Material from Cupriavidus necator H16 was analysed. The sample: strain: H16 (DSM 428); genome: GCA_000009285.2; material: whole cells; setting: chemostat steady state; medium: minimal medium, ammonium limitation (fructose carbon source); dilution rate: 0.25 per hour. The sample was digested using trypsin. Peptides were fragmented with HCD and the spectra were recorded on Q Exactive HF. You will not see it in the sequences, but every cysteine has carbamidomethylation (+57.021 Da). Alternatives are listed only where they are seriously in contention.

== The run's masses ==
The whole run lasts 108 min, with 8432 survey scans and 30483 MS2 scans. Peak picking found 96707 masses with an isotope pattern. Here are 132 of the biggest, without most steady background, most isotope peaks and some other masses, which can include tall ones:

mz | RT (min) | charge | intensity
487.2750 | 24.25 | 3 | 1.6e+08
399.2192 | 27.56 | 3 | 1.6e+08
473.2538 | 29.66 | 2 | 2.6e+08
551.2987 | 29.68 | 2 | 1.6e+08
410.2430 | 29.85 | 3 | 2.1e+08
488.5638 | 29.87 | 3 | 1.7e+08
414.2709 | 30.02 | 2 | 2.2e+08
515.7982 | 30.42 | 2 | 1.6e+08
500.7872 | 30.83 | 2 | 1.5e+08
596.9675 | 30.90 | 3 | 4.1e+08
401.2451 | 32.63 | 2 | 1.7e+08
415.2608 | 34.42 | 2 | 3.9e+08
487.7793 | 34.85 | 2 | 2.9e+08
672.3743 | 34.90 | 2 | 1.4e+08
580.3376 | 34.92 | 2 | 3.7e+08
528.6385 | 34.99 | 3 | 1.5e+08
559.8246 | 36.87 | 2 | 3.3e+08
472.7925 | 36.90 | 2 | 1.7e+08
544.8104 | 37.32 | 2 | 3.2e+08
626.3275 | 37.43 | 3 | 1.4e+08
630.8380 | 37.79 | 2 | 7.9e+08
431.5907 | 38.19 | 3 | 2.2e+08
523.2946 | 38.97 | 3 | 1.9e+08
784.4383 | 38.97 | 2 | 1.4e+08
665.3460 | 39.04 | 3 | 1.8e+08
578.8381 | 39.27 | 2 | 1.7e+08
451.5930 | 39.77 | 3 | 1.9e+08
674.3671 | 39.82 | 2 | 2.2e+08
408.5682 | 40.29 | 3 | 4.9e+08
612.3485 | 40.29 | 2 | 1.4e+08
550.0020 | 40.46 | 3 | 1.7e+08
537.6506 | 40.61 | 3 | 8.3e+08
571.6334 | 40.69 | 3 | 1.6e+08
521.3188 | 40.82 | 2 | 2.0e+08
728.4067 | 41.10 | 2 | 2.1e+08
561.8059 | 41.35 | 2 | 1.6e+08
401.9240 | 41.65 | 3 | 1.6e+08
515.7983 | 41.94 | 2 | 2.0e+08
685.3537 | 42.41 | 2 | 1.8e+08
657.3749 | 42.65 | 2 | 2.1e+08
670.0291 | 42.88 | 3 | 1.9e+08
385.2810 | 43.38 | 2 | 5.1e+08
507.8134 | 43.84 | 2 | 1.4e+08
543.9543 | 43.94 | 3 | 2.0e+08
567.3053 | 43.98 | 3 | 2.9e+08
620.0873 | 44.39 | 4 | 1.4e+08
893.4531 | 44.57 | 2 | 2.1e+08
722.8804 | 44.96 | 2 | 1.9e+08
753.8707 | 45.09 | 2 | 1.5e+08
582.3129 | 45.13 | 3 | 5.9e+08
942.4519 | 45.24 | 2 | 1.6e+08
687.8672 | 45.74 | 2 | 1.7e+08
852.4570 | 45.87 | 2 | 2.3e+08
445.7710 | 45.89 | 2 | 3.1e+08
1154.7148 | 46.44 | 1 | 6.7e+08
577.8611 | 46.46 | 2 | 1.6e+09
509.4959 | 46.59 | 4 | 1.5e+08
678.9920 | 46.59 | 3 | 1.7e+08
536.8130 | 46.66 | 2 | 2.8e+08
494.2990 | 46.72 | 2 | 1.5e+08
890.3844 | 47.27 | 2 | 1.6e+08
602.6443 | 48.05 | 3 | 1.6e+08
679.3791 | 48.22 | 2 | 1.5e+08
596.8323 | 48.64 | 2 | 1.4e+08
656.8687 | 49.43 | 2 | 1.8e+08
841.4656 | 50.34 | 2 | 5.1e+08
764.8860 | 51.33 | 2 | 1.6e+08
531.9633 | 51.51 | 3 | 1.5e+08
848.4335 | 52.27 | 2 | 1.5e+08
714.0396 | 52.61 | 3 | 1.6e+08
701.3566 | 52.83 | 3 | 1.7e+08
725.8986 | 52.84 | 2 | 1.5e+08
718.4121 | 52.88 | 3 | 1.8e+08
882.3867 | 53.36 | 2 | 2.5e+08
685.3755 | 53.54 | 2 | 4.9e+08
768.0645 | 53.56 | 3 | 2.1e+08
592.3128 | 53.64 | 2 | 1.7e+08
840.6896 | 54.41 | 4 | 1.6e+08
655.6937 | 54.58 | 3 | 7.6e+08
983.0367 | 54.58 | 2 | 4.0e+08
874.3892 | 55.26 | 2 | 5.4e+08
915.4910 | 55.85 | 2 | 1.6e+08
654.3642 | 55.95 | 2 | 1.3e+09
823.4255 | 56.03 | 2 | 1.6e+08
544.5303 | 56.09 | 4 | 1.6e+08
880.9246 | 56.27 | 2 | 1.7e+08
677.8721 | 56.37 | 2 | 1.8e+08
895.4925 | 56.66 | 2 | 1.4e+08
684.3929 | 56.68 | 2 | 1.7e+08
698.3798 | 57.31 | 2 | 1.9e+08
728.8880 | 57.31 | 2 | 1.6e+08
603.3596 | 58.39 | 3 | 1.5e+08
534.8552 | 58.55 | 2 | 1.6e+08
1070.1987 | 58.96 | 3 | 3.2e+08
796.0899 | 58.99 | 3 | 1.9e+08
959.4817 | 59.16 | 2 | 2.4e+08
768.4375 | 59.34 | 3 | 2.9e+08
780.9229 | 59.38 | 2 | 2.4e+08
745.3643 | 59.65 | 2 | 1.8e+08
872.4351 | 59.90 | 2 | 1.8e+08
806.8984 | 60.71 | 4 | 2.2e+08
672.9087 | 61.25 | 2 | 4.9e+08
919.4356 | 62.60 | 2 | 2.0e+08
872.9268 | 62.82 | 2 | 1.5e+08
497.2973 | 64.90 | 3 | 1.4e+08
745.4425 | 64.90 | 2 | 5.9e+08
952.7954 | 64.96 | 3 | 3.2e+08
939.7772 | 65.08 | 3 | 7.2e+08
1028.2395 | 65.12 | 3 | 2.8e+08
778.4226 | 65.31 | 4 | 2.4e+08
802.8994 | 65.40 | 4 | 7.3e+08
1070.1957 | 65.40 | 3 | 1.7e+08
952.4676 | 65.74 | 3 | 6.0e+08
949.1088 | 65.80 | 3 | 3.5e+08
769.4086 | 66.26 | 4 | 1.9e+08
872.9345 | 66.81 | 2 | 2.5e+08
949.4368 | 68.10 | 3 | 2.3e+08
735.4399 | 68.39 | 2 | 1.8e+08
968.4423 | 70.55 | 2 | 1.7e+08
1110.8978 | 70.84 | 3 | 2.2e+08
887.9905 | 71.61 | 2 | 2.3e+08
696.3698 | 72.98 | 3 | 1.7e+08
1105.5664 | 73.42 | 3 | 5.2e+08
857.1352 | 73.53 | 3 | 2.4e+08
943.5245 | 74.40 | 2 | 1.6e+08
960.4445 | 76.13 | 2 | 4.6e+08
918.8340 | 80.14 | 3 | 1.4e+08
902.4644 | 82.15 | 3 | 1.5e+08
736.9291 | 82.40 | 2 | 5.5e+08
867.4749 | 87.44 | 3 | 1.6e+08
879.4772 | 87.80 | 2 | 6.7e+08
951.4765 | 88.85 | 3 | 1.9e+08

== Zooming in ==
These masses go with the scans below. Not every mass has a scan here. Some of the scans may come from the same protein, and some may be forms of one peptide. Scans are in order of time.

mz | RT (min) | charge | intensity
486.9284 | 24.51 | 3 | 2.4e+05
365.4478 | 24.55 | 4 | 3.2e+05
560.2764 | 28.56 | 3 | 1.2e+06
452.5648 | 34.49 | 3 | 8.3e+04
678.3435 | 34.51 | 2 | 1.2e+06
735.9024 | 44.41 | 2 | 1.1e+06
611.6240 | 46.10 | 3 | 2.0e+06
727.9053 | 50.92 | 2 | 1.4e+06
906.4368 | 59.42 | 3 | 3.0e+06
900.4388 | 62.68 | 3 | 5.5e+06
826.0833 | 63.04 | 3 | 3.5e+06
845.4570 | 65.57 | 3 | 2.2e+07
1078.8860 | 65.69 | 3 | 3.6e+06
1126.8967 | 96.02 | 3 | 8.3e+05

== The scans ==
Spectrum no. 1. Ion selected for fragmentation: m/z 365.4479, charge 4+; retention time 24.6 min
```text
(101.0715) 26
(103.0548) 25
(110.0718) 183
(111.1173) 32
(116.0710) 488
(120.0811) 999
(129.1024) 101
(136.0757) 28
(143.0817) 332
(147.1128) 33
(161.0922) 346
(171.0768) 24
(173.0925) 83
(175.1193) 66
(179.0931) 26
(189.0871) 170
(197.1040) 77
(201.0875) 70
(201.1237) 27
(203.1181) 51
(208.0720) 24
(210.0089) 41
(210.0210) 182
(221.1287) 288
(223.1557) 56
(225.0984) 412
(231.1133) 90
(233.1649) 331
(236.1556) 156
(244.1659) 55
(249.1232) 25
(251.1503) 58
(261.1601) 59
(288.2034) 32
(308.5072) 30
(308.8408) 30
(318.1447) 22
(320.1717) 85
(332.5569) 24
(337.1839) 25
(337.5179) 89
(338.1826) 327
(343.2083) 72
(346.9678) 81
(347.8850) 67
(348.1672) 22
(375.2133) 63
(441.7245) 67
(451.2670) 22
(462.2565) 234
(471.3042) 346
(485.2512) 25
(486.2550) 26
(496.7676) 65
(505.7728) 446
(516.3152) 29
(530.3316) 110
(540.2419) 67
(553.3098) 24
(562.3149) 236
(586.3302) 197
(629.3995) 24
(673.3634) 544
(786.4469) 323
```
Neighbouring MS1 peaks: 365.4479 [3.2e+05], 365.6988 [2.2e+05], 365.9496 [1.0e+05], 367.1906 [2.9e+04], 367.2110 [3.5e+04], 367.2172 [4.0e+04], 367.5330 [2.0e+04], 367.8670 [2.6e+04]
Likeliest peptide: STFISHISN[Deamidated]ARPK 99%
From: GTPase Obg (obg, Q0K6P6)
Marked peaks: 120.0811 (Imm-F), 673.3634 (y6), 505.7728 (y9^2+), 225.0984 (int(SH)), 471.3042 (y4), 161.0922 (a2), 233.1649 (int(FI-CO)), 338.1826 (int(ISH)), 786.4469 (y7), 221.1287 (int(TF-CO)), 562.3149 (y10^2+), 462.2565 (y8^2+), 586.3302 (y5), 110.0718 (Imm-H), 189.0871 (b2), 236.1556 (y4^2+), 129.1024 (y1-H2O), 231.1133 (int(TF-H2O)), 337.5179 (y9^3+), 320.1717 (int(ISH-H2O)), 197.1040 (int(SH-CO)), 496.7676 (y9-H2O^2+), 375.2133 (y10^3+), 261.1601 (int(FI)), 251.1503 (int(HI)), 223.1557 (int(HI-CO)), 244.1659 (y2), 147.1128 (y1), 308.8408 (y8^3+ isotope), 308.5072 (y8^3+), 201.1237 (int(IS)), 485.2512 (int(FISH)), 337.1839 (y6^2+), 249.1232 (int(TF)), 171.0768 (b2-H2O), 553.3098 (y10-H2O^2+), 451.2670 (int(ISHI)), 318.1447 (b3-H2O)

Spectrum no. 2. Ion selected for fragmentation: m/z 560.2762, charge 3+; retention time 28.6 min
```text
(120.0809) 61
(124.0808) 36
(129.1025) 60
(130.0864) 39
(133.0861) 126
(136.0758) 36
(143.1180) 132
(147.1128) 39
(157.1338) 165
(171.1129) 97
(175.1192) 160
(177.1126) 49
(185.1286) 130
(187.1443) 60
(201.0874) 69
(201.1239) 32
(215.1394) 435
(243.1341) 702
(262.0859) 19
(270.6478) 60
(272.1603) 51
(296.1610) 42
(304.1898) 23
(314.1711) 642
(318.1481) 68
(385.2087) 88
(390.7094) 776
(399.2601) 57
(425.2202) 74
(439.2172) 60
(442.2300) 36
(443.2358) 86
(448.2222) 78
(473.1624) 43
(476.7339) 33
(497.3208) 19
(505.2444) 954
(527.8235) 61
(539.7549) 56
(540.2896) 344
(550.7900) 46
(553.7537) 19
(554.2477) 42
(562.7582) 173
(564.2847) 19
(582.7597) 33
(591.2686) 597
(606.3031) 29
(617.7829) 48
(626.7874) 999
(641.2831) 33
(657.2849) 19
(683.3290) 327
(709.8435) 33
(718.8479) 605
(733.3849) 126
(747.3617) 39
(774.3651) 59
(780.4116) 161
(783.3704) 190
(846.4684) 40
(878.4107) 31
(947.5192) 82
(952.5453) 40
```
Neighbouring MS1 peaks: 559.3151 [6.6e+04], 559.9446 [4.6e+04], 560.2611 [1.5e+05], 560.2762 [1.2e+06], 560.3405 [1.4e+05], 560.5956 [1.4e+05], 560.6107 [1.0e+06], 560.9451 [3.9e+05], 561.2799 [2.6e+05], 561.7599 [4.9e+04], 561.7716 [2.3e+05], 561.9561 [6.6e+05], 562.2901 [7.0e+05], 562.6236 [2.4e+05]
Likeliest peptide: IEAIAGN[Deamidated]GGN[Deamidated]GSASFRR 99%
From: GTPase Obg (obg, Q0K6P6)
Marked peaks: 626.7874 (y13^2+), 505.2444 (y10^2+), 390.7094 (y7^2+), 243.1341 (b2), 314.1711 (b3), 718.8479 (y15^2+), 591.2686 (y12^2+), 215.1394 (a2), 683.3290 (y14^2+), 783.3704 (y16^2+), 562.7582 (y11^2+), 157.1338 (int(AI-CO)), 780.4116 (y7), 175.1192 (y1), 185.1286 (int(AI)), 385.2087 (int(EAIA)), 448.2222 (y8^2+), 201.0874 (int(EA)), 120.0809 (Imm-F), 439.2172 (y8-H2O^2+), 774.3651 (y16-H2O^2+), 617.7829 (y13-H2O^2+), 554.2477 (y11-NH3^2+), 296.1610 (b3-H2O), 709.8435 (y15-H2O^2+), 582.7597 (y12-NH3^2+), 476.7339 (y9^2+), 878.4107 (y8-NH3), 553.7537 (y11-H2O^2+)

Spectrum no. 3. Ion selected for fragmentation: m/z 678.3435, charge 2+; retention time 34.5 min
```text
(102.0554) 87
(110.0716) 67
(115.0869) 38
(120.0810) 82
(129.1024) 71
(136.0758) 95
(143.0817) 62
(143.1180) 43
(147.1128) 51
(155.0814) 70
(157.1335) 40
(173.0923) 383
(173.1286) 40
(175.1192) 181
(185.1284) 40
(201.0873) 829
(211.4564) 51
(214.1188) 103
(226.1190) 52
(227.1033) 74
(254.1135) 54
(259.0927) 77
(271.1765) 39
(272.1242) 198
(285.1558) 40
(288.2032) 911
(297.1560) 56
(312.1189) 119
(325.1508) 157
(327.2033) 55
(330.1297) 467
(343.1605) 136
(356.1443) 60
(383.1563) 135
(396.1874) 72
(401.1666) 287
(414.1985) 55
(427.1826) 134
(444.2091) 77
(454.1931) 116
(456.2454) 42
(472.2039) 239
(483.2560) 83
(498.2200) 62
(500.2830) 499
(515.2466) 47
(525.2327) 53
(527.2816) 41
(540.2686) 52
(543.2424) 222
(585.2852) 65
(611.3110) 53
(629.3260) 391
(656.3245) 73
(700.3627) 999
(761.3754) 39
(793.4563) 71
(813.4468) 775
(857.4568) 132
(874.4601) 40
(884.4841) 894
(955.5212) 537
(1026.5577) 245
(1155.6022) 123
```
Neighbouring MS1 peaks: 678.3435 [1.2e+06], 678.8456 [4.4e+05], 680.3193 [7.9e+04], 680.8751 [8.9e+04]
Likeliest peptide: AEEAAALAEPDIR 99%
From: GTPase Obg (obg, Q0K6P6)
Marked peaks: 700.3627 (y6), 288.2032 (y2), 884.4841 (y8), 201.0873 (b2), 813.4468 (y7), 955.5212 (y9), 500.2830 (y4), 330.1297 (b3), 629.3260 (y5), 173.0923 (a2), 401.1666 (b4), 1026.5577 (y10), 472.2039 (b5), 543.2424 (b6), 272.1242 (int(EAA)), 175.1192 (y1), 343.1605 (int(EAAA)), 383.1563 (b4-H2O), 1155.6022 (y11), 312.1189 (b3-H2O), 454.1931 (b5-H2O), 214.1188 (int(AAA)), 102.0554 (Imm-E), 483.2560 (y4-NH3), 259.0927 (int(EE)), 444.2091 (a5), 227.1033 (int(EP)), 656.3245 (b7), 143.0817 (int(AA)), 327.2033 (int(AAAL)), 254.1135 (int(EAA-H2O)), 525.2327 (b6-H2O), 611.3110 (y5-H2O), 515.2466 (a6), 185.1284 (int(AL)), 157.1335 (int(AL-CO)), 271.1765 (y2-NH3), 115.0869 (int(AA-CO))

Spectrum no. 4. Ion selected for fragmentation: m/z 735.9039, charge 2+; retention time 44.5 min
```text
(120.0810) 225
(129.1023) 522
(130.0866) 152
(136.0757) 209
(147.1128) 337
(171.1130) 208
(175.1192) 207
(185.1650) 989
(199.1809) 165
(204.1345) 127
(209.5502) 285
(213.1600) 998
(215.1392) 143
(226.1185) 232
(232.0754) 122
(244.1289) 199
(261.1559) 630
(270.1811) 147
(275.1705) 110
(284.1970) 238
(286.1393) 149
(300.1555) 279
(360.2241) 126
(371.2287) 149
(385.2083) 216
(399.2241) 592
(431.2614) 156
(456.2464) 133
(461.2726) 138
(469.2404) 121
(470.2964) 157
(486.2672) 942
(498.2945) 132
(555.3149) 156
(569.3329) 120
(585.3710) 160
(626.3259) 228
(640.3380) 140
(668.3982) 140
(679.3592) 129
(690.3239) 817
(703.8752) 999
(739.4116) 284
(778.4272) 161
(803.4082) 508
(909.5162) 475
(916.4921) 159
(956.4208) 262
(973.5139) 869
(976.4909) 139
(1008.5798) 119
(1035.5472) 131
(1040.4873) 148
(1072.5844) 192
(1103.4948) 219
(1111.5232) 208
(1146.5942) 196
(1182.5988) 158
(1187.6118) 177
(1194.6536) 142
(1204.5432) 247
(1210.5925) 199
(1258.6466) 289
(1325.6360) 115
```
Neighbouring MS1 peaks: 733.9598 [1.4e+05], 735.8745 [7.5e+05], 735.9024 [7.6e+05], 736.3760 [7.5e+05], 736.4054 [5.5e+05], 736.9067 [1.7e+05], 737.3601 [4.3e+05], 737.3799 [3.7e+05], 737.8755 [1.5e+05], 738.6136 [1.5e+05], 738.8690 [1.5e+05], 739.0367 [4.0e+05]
Likeliest peptide: VLADVGLLGM[Oxidation]PNAGK 99%
From: GTPase Obg (obg, Q0K6P6)
Marked peaks: 213.1600 (b2), 185.1650 (a2), 486.2672 (y5), 973.5139 (y10), 690.3239 (y7), 399.2241 (b4), 129.1023 (y1-H2O), 803.4082 (y8), 909.5162 (y10-CH4SO), 147.1128 (y1), 1258.6466 (y13), 739.4116 (y8-CH4SO), 300.1555 (int(LAD)), 284.1970 (b3), 626.3259 (y7-CH4SO), 385.2083 (int(DVGL)), 171.1130 (int(GL)), 1072.5844 (y11), 1187.6118 (y12), 916.4921 (y9), 470.2964 (a5), 555.3149 (b6), 130.0866 (y1-NH3), 286.1393 (int(ADV)), 371.2287 (a4), 270.1811 (int(VGL)), 1194.6536 (y13-CH4SO), 668.3982 (b7), 498.2945 (b5), 204.1345 (y2), 469.2404 (y5-NH3), 1008.5798 (y11-CH4SO), 275.1705 (y3)
Probable second peptide in the scan: DRFLFVM[Oxidation]DAVNK/2 at m/z 735.88, with 261.1559 (y2), 360.2241 (y3), 431.2614 (y4), 679.3592 (b5), 778.4272 (b6), 1040.4873 (b8), 1111.5232 (b9), 1210.5925 (b10)

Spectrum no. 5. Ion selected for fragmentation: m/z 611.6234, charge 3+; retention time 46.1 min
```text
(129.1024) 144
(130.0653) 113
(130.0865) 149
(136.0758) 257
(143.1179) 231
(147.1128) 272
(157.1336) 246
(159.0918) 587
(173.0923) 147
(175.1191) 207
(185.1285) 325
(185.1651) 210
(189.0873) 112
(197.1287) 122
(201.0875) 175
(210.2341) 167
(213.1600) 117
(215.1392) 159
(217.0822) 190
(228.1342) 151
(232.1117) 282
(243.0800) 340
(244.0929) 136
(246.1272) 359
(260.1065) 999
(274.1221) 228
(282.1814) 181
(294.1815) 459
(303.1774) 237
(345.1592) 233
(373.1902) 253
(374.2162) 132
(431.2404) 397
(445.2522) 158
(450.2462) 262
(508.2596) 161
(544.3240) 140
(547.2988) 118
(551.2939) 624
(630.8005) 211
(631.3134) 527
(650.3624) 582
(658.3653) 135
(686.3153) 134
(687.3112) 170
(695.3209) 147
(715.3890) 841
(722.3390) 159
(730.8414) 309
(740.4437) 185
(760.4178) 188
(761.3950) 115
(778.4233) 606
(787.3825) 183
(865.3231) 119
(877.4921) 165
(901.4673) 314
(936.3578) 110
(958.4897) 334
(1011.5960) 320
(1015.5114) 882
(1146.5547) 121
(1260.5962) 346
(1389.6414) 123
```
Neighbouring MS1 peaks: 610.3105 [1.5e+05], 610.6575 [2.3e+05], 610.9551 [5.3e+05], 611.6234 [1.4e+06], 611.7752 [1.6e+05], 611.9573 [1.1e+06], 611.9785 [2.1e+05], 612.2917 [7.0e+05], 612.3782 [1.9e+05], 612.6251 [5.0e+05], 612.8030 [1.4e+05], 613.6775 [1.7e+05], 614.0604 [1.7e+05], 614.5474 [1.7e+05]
Likeliest peptide: VCLAEGGMGGWGNLHFK 99%
From: GTPase Obg (obg, Q0K6P6)
Marked peaks: 260.1065 (b2), 1015.5114 (y9), 715.3890 (y6), 159.0918 (Imm-W), 294.1815 (y2), 431.2404 (y3), 246.1272 (int(CL-CO)), 1260.5962 (y12), 958.4897 (y8), 185.1285 (int(LA)), 901.4673 (y7), 730.8414 (y14^2+), 232.1117 (a2), 147.1128 (y1), 373.1902 (b3), 157.1336 (int(LA-CO)), 345.1592 (int(CLA)), 274.1221 (int(CL)), 630.8005 (y12^2+), 787.3825 (y15^2+), 201.0875 (int(AE)), 687.3112 (b7), 508.2596 (y9^2+), 228.1342 (int(NL)), 130.0865 (y1-NH3), 173.0923 (int(AE-CO)), 695.3209 (y13^2+), 129.1024 (y1-H2O), 544.3240 (y4), 244.0929 (int(EGG)), 658.3653 (y5), 686.3153 (y13-H2O^2+), 1389.6414 (y13), 1146.5547 (y10)

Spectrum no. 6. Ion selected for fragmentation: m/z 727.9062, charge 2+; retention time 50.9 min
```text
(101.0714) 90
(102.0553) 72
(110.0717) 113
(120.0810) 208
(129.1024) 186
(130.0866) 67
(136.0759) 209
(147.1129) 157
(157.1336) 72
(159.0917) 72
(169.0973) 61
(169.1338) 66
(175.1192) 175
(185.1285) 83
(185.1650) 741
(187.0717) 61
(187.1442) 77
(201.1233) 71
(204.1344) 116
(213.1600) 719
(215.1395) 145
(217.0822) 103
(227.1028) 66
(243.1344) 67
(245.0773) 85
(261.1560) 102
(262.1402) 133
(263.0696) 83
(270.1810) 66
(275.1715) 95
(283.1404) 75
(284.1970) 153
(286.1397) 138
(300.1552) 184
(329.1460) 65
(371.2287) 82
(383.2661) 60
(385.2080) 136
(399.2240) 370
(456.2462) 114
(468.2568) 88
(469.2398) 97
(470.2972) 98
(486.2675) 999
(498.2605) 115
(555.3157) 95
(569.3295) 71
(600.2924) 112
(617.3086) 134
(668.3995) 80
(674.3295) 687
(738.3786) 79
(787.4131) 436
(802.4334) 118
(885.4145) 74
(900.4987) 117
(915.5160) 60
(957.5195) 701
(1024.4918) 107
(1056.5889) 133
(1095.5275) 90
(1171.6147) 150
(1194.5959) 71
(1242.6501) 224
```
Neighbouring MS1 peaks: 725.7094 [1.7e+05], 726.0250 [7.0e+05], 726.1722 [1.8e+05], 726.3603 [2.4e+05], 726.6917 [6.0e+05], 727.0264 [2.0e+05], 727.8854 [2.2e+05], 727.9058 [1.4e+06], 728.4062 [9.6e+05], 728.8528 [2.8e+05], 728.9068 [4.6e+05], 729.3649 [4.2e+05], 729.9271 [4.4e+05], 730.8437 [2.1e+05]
Against scan 4, this peptide measures about 16.00 Da lighter. Recurring here: scan 4's b3, b4, b6, b7, y1, y2, y3 and y5. Moved by the same mass: scan 4's y7 to 674.3295, y8 to 787.4131, y9 to 900.4987, y10 to 957.5195, y11 to 1056.5889.
Likeliest peptide: VLADVGLLGMPNAGK 99%
From: GTPase Obg (obg, Q0K6P6)
Marked peaks: 486.2675 (y5), 185.1650 (a2), 213.1600 (b2), 957.5195 (y10), 674.3295 (y7), 787.4131 (y8), 399.2240 (b4), 1242.6501 (y13), 129.1024 (y1-H2O), 300.1552 (int(LAD)), 147.1129 (y1), 284.1970 (b3), 1171.6147 (y12), 286.1397 (int(ADV)), 385.2080 (int(DVGL)), 617.3086 (y6), 1056.5889 (y11), 900.4987 (y9), 204.1344 (y2), 469.2398 (y5-NH3), 275.1715 (y3), 555.3157 (b6), 185.1285 (int(LA)), 371.2287 (a4), 668.3995 (b7), 283.1404 (int(PNA)), 157.1336 (int(LA-CO)), 130.0866 (y1-NH3), 270.1810 (int(VGL)), 187.0717 (int(AD)), 383.2661 (int(VGLL))

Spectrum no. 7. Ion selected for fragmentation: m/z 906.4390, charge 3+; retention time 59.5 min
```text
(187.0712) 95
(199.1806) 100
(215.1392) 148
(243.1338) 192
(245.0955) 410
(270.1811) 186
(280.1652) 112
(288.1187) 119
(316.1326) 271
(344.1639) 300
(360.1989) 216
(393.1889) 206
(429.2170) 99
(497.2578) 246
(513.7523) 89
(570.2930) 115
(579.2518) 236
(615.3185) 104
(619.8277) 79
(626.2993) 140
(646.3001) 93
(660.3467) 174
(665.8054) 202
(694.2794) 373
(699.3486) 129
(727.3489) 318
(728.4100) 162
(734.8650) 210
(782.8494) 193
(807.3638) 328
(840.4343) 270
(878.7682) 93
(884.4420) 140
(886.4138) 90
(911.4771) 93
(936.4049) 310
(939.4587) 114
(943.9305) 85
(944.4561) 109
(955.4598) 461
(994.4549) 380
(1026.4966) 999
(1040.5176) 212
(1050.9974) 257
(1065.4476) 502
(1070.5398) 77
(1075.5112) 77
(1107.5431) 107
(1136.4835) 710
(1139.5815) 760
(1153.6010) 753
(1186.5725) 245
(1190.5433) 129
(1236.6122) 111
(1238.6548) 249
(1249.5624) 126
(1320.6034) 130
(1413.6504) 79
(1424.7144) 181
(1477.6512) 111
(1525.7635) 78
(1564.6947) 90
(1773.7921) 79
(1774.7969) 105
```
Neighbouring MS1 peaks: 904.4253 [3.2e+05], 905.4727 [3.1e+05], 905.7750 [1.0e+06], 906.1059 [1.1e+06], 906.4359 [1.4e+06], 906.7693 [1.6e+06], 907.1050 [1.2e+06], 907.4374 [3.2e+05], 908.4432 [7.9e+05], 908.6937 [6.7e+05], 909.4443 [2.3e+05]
Likeliest peptide: M[Oxidation]PVGTLITDMDTGEVIADLTEHGQR with an M+2 precursor 99%
From: GTPase Obg (obg, Q0K6P6)
Marked peaks: 1026.4966 (y9), 1139.5815 (y10), 955.4598 (y8), 245.0955 (b2), 994.4549 (y18^2+), 727.3489 (y6), 344.1639 (b3), 840.4343 (y7), 1050.9974 (y19^2+), 1238.6548 (y11), 497.2578 (y4), 1186.5725 (y22^2+), 360.1989 (y3), 1424.7144 (y13), 215.1392 (int(TL)), 884.4420 (precursor-CH4SO^3+), 626.2993 (y5), 1190.5433 (b11), 288.1187 (int(TGE)), 570.2930 (y10^2+), 280.1652 (b3-CH4SO), 1477.6512 (b14), 1107.5431 (y20^2+), 615.3185 (b6), 187.0712 (int(GE)), 886.4138 (y16^2+), 513.7523 (y9^2+), 943.9305 (y17^2+), 1413.6504 (b14-CH4SO), 619.8277 (y11^2+), 1525.7635 (y14), 1075.5112 (b10)

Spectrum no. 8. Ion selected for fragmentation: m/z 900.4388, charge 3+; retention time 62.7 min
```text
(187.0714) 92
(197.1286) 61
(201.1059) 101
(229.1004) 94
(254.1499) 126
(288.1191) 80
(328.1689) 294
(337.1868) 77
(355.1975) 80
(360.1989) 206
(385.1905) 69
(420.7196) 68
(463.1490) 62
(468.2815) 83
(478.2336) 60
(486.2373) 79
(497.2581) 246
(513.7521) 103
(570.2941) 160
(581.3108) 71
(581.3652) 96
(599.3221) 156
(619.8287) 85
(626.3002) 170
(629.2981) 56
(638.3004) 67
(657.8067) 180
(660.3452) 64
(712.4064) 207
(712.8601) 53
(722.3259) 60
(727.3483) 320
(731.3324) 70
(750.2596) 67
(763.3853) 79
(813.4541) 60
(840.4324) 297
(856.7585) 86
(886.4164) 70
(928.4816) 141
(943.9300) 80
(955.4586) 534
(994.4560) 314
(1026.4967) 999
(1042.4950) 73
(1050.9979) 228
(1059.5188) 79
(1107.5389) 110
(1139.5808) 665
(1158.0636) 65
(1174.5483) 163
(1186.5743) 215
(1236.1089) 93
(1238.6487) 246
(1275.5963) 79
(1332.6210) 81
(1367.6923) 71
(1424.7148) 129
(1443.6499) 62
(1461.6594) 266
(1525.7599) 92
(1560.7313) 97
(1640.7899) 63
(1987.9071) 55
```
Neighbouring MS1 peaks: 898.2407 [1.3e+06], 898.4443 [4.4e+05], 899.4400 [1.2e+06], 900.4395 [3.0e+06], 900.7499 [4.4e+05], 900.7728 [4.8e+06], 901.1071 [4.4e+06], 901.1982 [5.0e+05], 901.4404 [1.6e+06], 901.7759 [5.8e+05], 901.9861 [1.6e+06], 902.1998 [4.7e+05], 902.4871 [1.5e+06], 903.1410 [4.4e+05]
Likeliest peptide: MPVGTLITDMDTGEVIADLTEHGQR 85%; or PMVGTLITDMDTGEVIADLTEHGQR 15%
The order of two neighbouring residues is in doubt.
From: GTPase Obg (obg, Q0K6P6)
Marked peaks, assuming the first: 1026.4967 (y9), 1139.5808 (y10), 955.4586 (y8), 727.3483 (y6), 994.4560 (y18^2+), 840.4324 (y7), 328.1689 (b3), 1461.6594 (b14), 1238.6487 (y11), 497.2581 (y4), 1050.9979 (y19^2+), 1186.5743 (y22^2+), 712.4064 (b7), 360.1989 (y3), 626.3002 (y5), 1174.5483 (b11), 570.2941 (y10^2+), 599.3221 (b6), 928.4816 (b9), 1424.7148 (y13), 254.1499 (int(PVG)), 1107.5389 (y20^2+), 513.7521 (y9^2+), 201.1059 (a2), 1560.7313 (b15), 581.3652 (int(PVGTLI)), 229.1004 (b2), 1236.1089 (y23^2+), 1525.7599 (y14), 187.0714 (int(GE)), 856.7585 (y24^3+), 619.8287 (y11^2+), 468.2815 (int(PVGTL)), 1332.6210 (b13), 943.9300 (y17^2+), 355.1975 (int(PVGT)), 288.1191 (int(TGE)), 1059.5188 (b10), 1275.5963 (b12), 486.2373 (b5), 763.3853 (y14^2+), 581.3108 (b6-H2O), 1367.6923 (y12), 886.4164 (y16^2+), 385.1905 (b4), 420.7196 (y7^2+), 1158.0636 (y21^2+), 1640.7899 (y15), 463.1490 (int(TDMD)), 1443.6499 (b14-H2O), 197.1286 (int(PV)), 813.4541 (b8), 478.2336 (y8^2+), 1987.9071 (y18), 712.8601 (y13^2+)

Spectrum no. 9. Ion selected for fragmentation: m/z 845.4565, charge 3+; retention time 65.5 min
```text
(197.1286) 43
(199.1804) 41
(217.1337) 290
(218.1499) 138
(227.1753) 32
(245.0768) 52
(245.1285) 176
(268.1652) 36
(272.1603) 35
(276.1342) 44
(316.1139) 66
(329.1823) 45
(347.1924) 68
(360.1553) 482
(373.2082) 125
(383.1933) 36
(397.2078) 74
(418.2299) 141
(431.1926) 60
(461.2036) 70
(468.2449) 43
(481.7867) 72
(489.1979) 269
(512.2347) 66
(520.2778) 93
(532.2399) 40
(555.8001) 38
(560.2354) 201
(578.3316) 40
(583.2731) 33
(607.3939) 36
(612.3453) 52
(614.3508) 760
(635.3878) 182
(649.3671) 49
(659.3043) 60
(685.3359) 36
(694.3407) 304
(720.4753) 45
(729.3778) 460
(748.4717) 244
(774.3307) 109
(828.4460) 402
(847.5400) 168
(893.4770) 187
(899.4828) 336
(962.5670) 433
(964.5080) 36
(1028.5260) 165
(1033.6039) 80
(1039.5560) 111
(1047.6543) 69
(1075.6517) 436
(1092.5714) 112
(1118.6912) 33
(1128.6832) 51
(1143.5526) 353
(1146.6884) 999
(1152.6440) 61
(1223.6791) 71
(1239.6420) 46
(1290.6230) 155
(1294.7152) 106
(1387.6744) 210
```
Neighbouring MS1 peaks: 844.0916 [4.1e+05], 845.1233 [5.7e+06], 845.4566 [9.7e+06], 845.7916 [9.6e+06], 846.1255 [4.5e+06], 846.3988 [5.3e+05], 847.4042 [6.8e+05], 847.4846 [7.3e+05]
Likeliest peptide: TGLLLHIVDLAPFDEAVDPVAEAK with an M+1 precursor 99%
From: GTPase Obg (obg, Q0K6P6)
Marked peaks: 1146.6884 (b11), 614.3508 (y6), 360.1553 (int(PFD)), 729.3778 (y7), 1075.6517 (b10), 962.5670 (b9), 828.4460 (y8), 1143.5526 (y11), 899.4828 (y9), 694.3407 (y13^2+), 217.1337 (int(PF-CO)), 489.1979 (int(PFDE)), 748.4717 (b7), 1387.6744 (y13), 560.2354 (int(PFDEA)), 635.3878 (b6), 245.1285 (int(PF)), 847.5400 (b8), 1028.5260 (y10), 1290.6230 (y12), 418.2299 (y4), 218.1499 (y2), 397.2078 (int(DLAP)), 481.7867 (b9^2+), 1047.6543 (a10), 347.1924 (y3), 316.1139 (int(DEA)), 431.1926 (int(APFD)), 659.3043 (int(PFDEAV)), 245.0768 (int(DE)), 1128.6832 (b11-H2O), 329.1823 (y3-H2O), 720.4753 (a7), 197.1286 (int(PV)), 468.2449 (int(PVAEA)), 199.1804 (int(LL-CO)), 268.1652 (int(PVA)), 685.3359 (y13-H2O^2+), 607.3939 (a6), 383.1933 (int(AVDP)), 272.1603 (b3), 1118.6912 (a11), 227.1753 (int(LL))

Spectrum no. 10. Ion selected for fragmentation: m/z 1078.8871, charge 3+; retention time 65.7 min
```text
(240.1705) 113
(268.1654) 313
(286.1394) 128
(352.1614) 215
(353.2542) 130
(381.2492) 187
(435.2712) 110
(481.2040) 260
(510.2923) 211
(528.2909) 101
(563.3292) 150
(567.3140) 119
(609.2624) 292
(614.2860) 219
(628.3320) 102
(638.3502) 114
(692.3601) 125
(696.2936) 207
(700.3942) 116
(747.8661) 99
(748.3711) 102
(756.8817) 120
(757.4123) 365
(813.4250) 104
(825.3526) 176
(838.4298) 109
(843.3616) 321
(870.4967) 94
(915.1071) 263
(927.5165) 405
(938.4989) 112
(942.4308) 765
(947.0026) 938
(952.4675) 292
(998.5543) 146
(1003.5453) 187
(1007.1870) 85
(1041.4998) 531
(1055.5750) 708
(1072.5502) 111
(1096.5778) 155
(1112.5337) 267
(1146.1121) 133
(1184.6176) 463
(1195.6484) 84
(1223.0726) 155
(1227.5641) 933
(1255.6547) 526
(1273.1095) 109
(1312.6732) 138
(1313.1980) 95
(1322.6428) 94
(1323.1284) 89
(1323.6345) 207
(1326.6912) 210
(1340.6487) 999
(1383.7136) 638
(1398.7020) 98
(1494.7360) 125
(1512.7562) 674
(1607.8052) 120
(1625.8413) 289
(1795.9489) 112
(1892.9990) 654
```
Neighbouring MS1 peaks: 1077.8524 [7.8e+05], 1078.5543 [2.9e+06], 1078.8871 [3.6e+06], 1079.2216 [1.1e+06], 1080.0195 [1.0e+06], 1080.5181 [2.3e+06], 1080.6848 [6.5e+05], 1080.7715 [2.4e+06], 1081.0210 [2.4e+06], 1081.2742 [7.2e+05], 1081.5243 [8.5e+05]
Likeliest peptide: VDHEQSFVVADIPGLIEGAAEGAGLGHQFLR with an M+2 precursor 99%
From: GTPase Obg (obg, Q0K6P6)
Marked peaks: 1340.6487 (b12), 947.0026 (y19^2+), 1227.5641 (b11), 942.4308 (b8), 1055.5750 (y10), 1512.7562 (y15), 1892.9990 (y19), 1383.7136 (y14), 1041.4998 (b9), 1255.6547 (y12), 1184.6176 (y11), 927.5165 (y8), 757.4123 (y6), 843.3616 (b7), 268.1654 (int(IPG)), 609.2624 (b5), 1625.8413 (y16), 1112.5337 (b10), 481.2040 (b4), 614.2860 (b11^2+), 352.1614 (b3), 510.2923 (int(PGLIE)), 1326.6912 (y13), 696.2936 (b6), 381.2492 (int(IPGL)), 1003.5453 (y20^2+), 825.3526 (b7-H2O), 1096.5778 (y22^2+), 563.3292 (y4), 998.5543 (y9), 1146.1121 (y23^2+), 286.1394 (int(VAD)), 692.3601 (y14^2+), 1494.7360 (b14), 1607.8052 (b15), 756.8817 (y15^2+), 567.3140 (int(PGLIEG)), 700.3942 (y5), 1795.9489 (y18), 1072.5502 (precursor-NH3^3+), 435.2712 (y3), 813.4250 (y16^2+), 628.3320 (y12^2+), 748.3711 (y15-NH3^2+), 528.2909 (y10^2+), 747.8661 (b14^2+), 870.4967 (y7), 1322.6428 (b12-H2O), 1195.6484 (y24^2+)

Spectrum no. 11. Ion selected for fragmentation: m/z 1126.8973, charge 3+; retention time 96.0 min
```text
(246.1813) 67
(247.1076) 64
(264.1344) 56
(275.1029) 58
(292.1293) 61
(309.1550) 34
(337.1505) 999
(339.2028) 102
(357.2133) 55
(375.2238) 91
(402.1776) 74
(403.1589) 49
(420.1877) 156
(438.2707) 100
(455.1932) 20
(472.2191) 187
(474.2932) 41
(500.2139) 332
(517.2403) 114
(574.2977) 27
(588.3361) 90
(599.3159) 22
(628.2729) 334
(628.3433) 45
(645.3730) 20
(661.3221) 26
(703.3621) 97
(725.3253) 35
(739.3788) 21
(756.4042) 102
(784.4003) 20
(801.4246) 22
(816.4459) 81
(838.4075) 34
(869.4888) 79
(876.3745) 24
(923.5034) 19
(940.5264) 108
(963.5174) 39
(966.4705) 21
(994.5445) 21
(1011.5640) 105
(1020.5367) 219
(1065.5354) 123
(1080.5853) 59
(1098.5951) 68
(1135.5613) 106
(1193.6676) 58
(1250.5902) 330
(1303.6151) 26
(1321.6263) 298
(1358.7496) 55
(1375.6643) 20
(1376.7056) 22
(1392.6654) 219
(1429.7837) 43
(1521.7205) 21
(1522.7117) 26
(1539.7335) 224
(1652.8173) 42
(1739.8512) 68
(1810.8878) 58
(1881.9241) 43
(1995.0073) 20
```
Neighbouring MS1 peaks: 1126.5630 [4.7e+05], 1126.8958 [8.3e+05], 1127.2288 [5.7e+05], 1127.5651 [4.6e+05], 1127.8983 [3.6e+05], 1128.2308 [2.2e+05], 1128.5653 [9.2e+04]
Likeliest peptide: QAQYQPQQVWQLAASLFAANN[Deamidated]GFLDNVEVK 90%
From: a variant or close relative of ATP synthase subunit alpha (atpA, Q0K5M5)
Marked peaks: 1020.5367 (y9), 1135.5613 (y10), 703.3621 (y6), 375.2238 (y3), 588.3361 (y5), 816.4459 (y7), 246.1813 (y2), 357.2133 (y3-H2O), 474.2932 (y4), 963.5174 (y8), 1522.7117 (y14-NH3 isotope), 1303.6151 (y12-NH3), 1521.7205 (y14-NH3)

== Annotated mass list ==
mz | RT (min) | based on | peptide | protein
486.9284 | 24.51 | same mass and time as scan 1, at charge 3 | STFISHISN[Deamidated]ARPK | obg
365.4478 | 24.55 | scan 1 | STFISHISN[Deamidated]ARPK | obg
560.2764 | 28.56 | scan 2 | IEAIAGN[Deamidated]GGN[Deamidated]GSASFRR | obg
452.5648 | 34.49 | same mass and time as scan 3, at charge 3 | AEEAAALAEPDIR | obg
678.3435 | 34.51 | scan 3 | AEEAAALAEPDIR | obg
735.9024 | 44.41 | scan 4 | VLADVGLLGM[Oxidation]PNAGK | obg
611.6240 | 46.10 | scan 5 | VCLAEGGMGGWGNLHFK | obg
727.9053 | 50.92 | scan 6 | VLADVGLLGMPNAGK | obg
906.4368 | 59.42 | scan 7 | M[Oxidation]PVGTLITDMDTGEVIADLTEHGQR with an M+2 precursor | obg
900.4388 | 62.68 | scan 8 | MPVGTLITDMDTGEVIADLTEHGQR | obg
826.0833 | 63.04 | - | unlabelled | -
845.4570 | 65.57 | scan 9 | TGLLLHIVDLAPFDEAVDPVAEAK with an M+1 precursor | obg
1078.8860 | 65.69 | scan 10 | VDHEQSFVVADIPGLIEGAAEGAGLGHQFLR with an M+2 precursor | obg
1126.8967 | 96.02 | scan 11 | QAQYQPQQVWQLAASLFAANN[Deamidated]GFLDNVEVK | a variant or close relative of atpA

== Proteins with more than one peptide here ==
- Scans 1, 2, 3, 4, 5, 6, 7, 8, 9 and 10: 8 peptides of GTPase Obg (obg, Q0K6P6). These scans cover residues 9-25, 90-131, 158-185, 203-233, 238-261 and 338-350 of its 365 residues.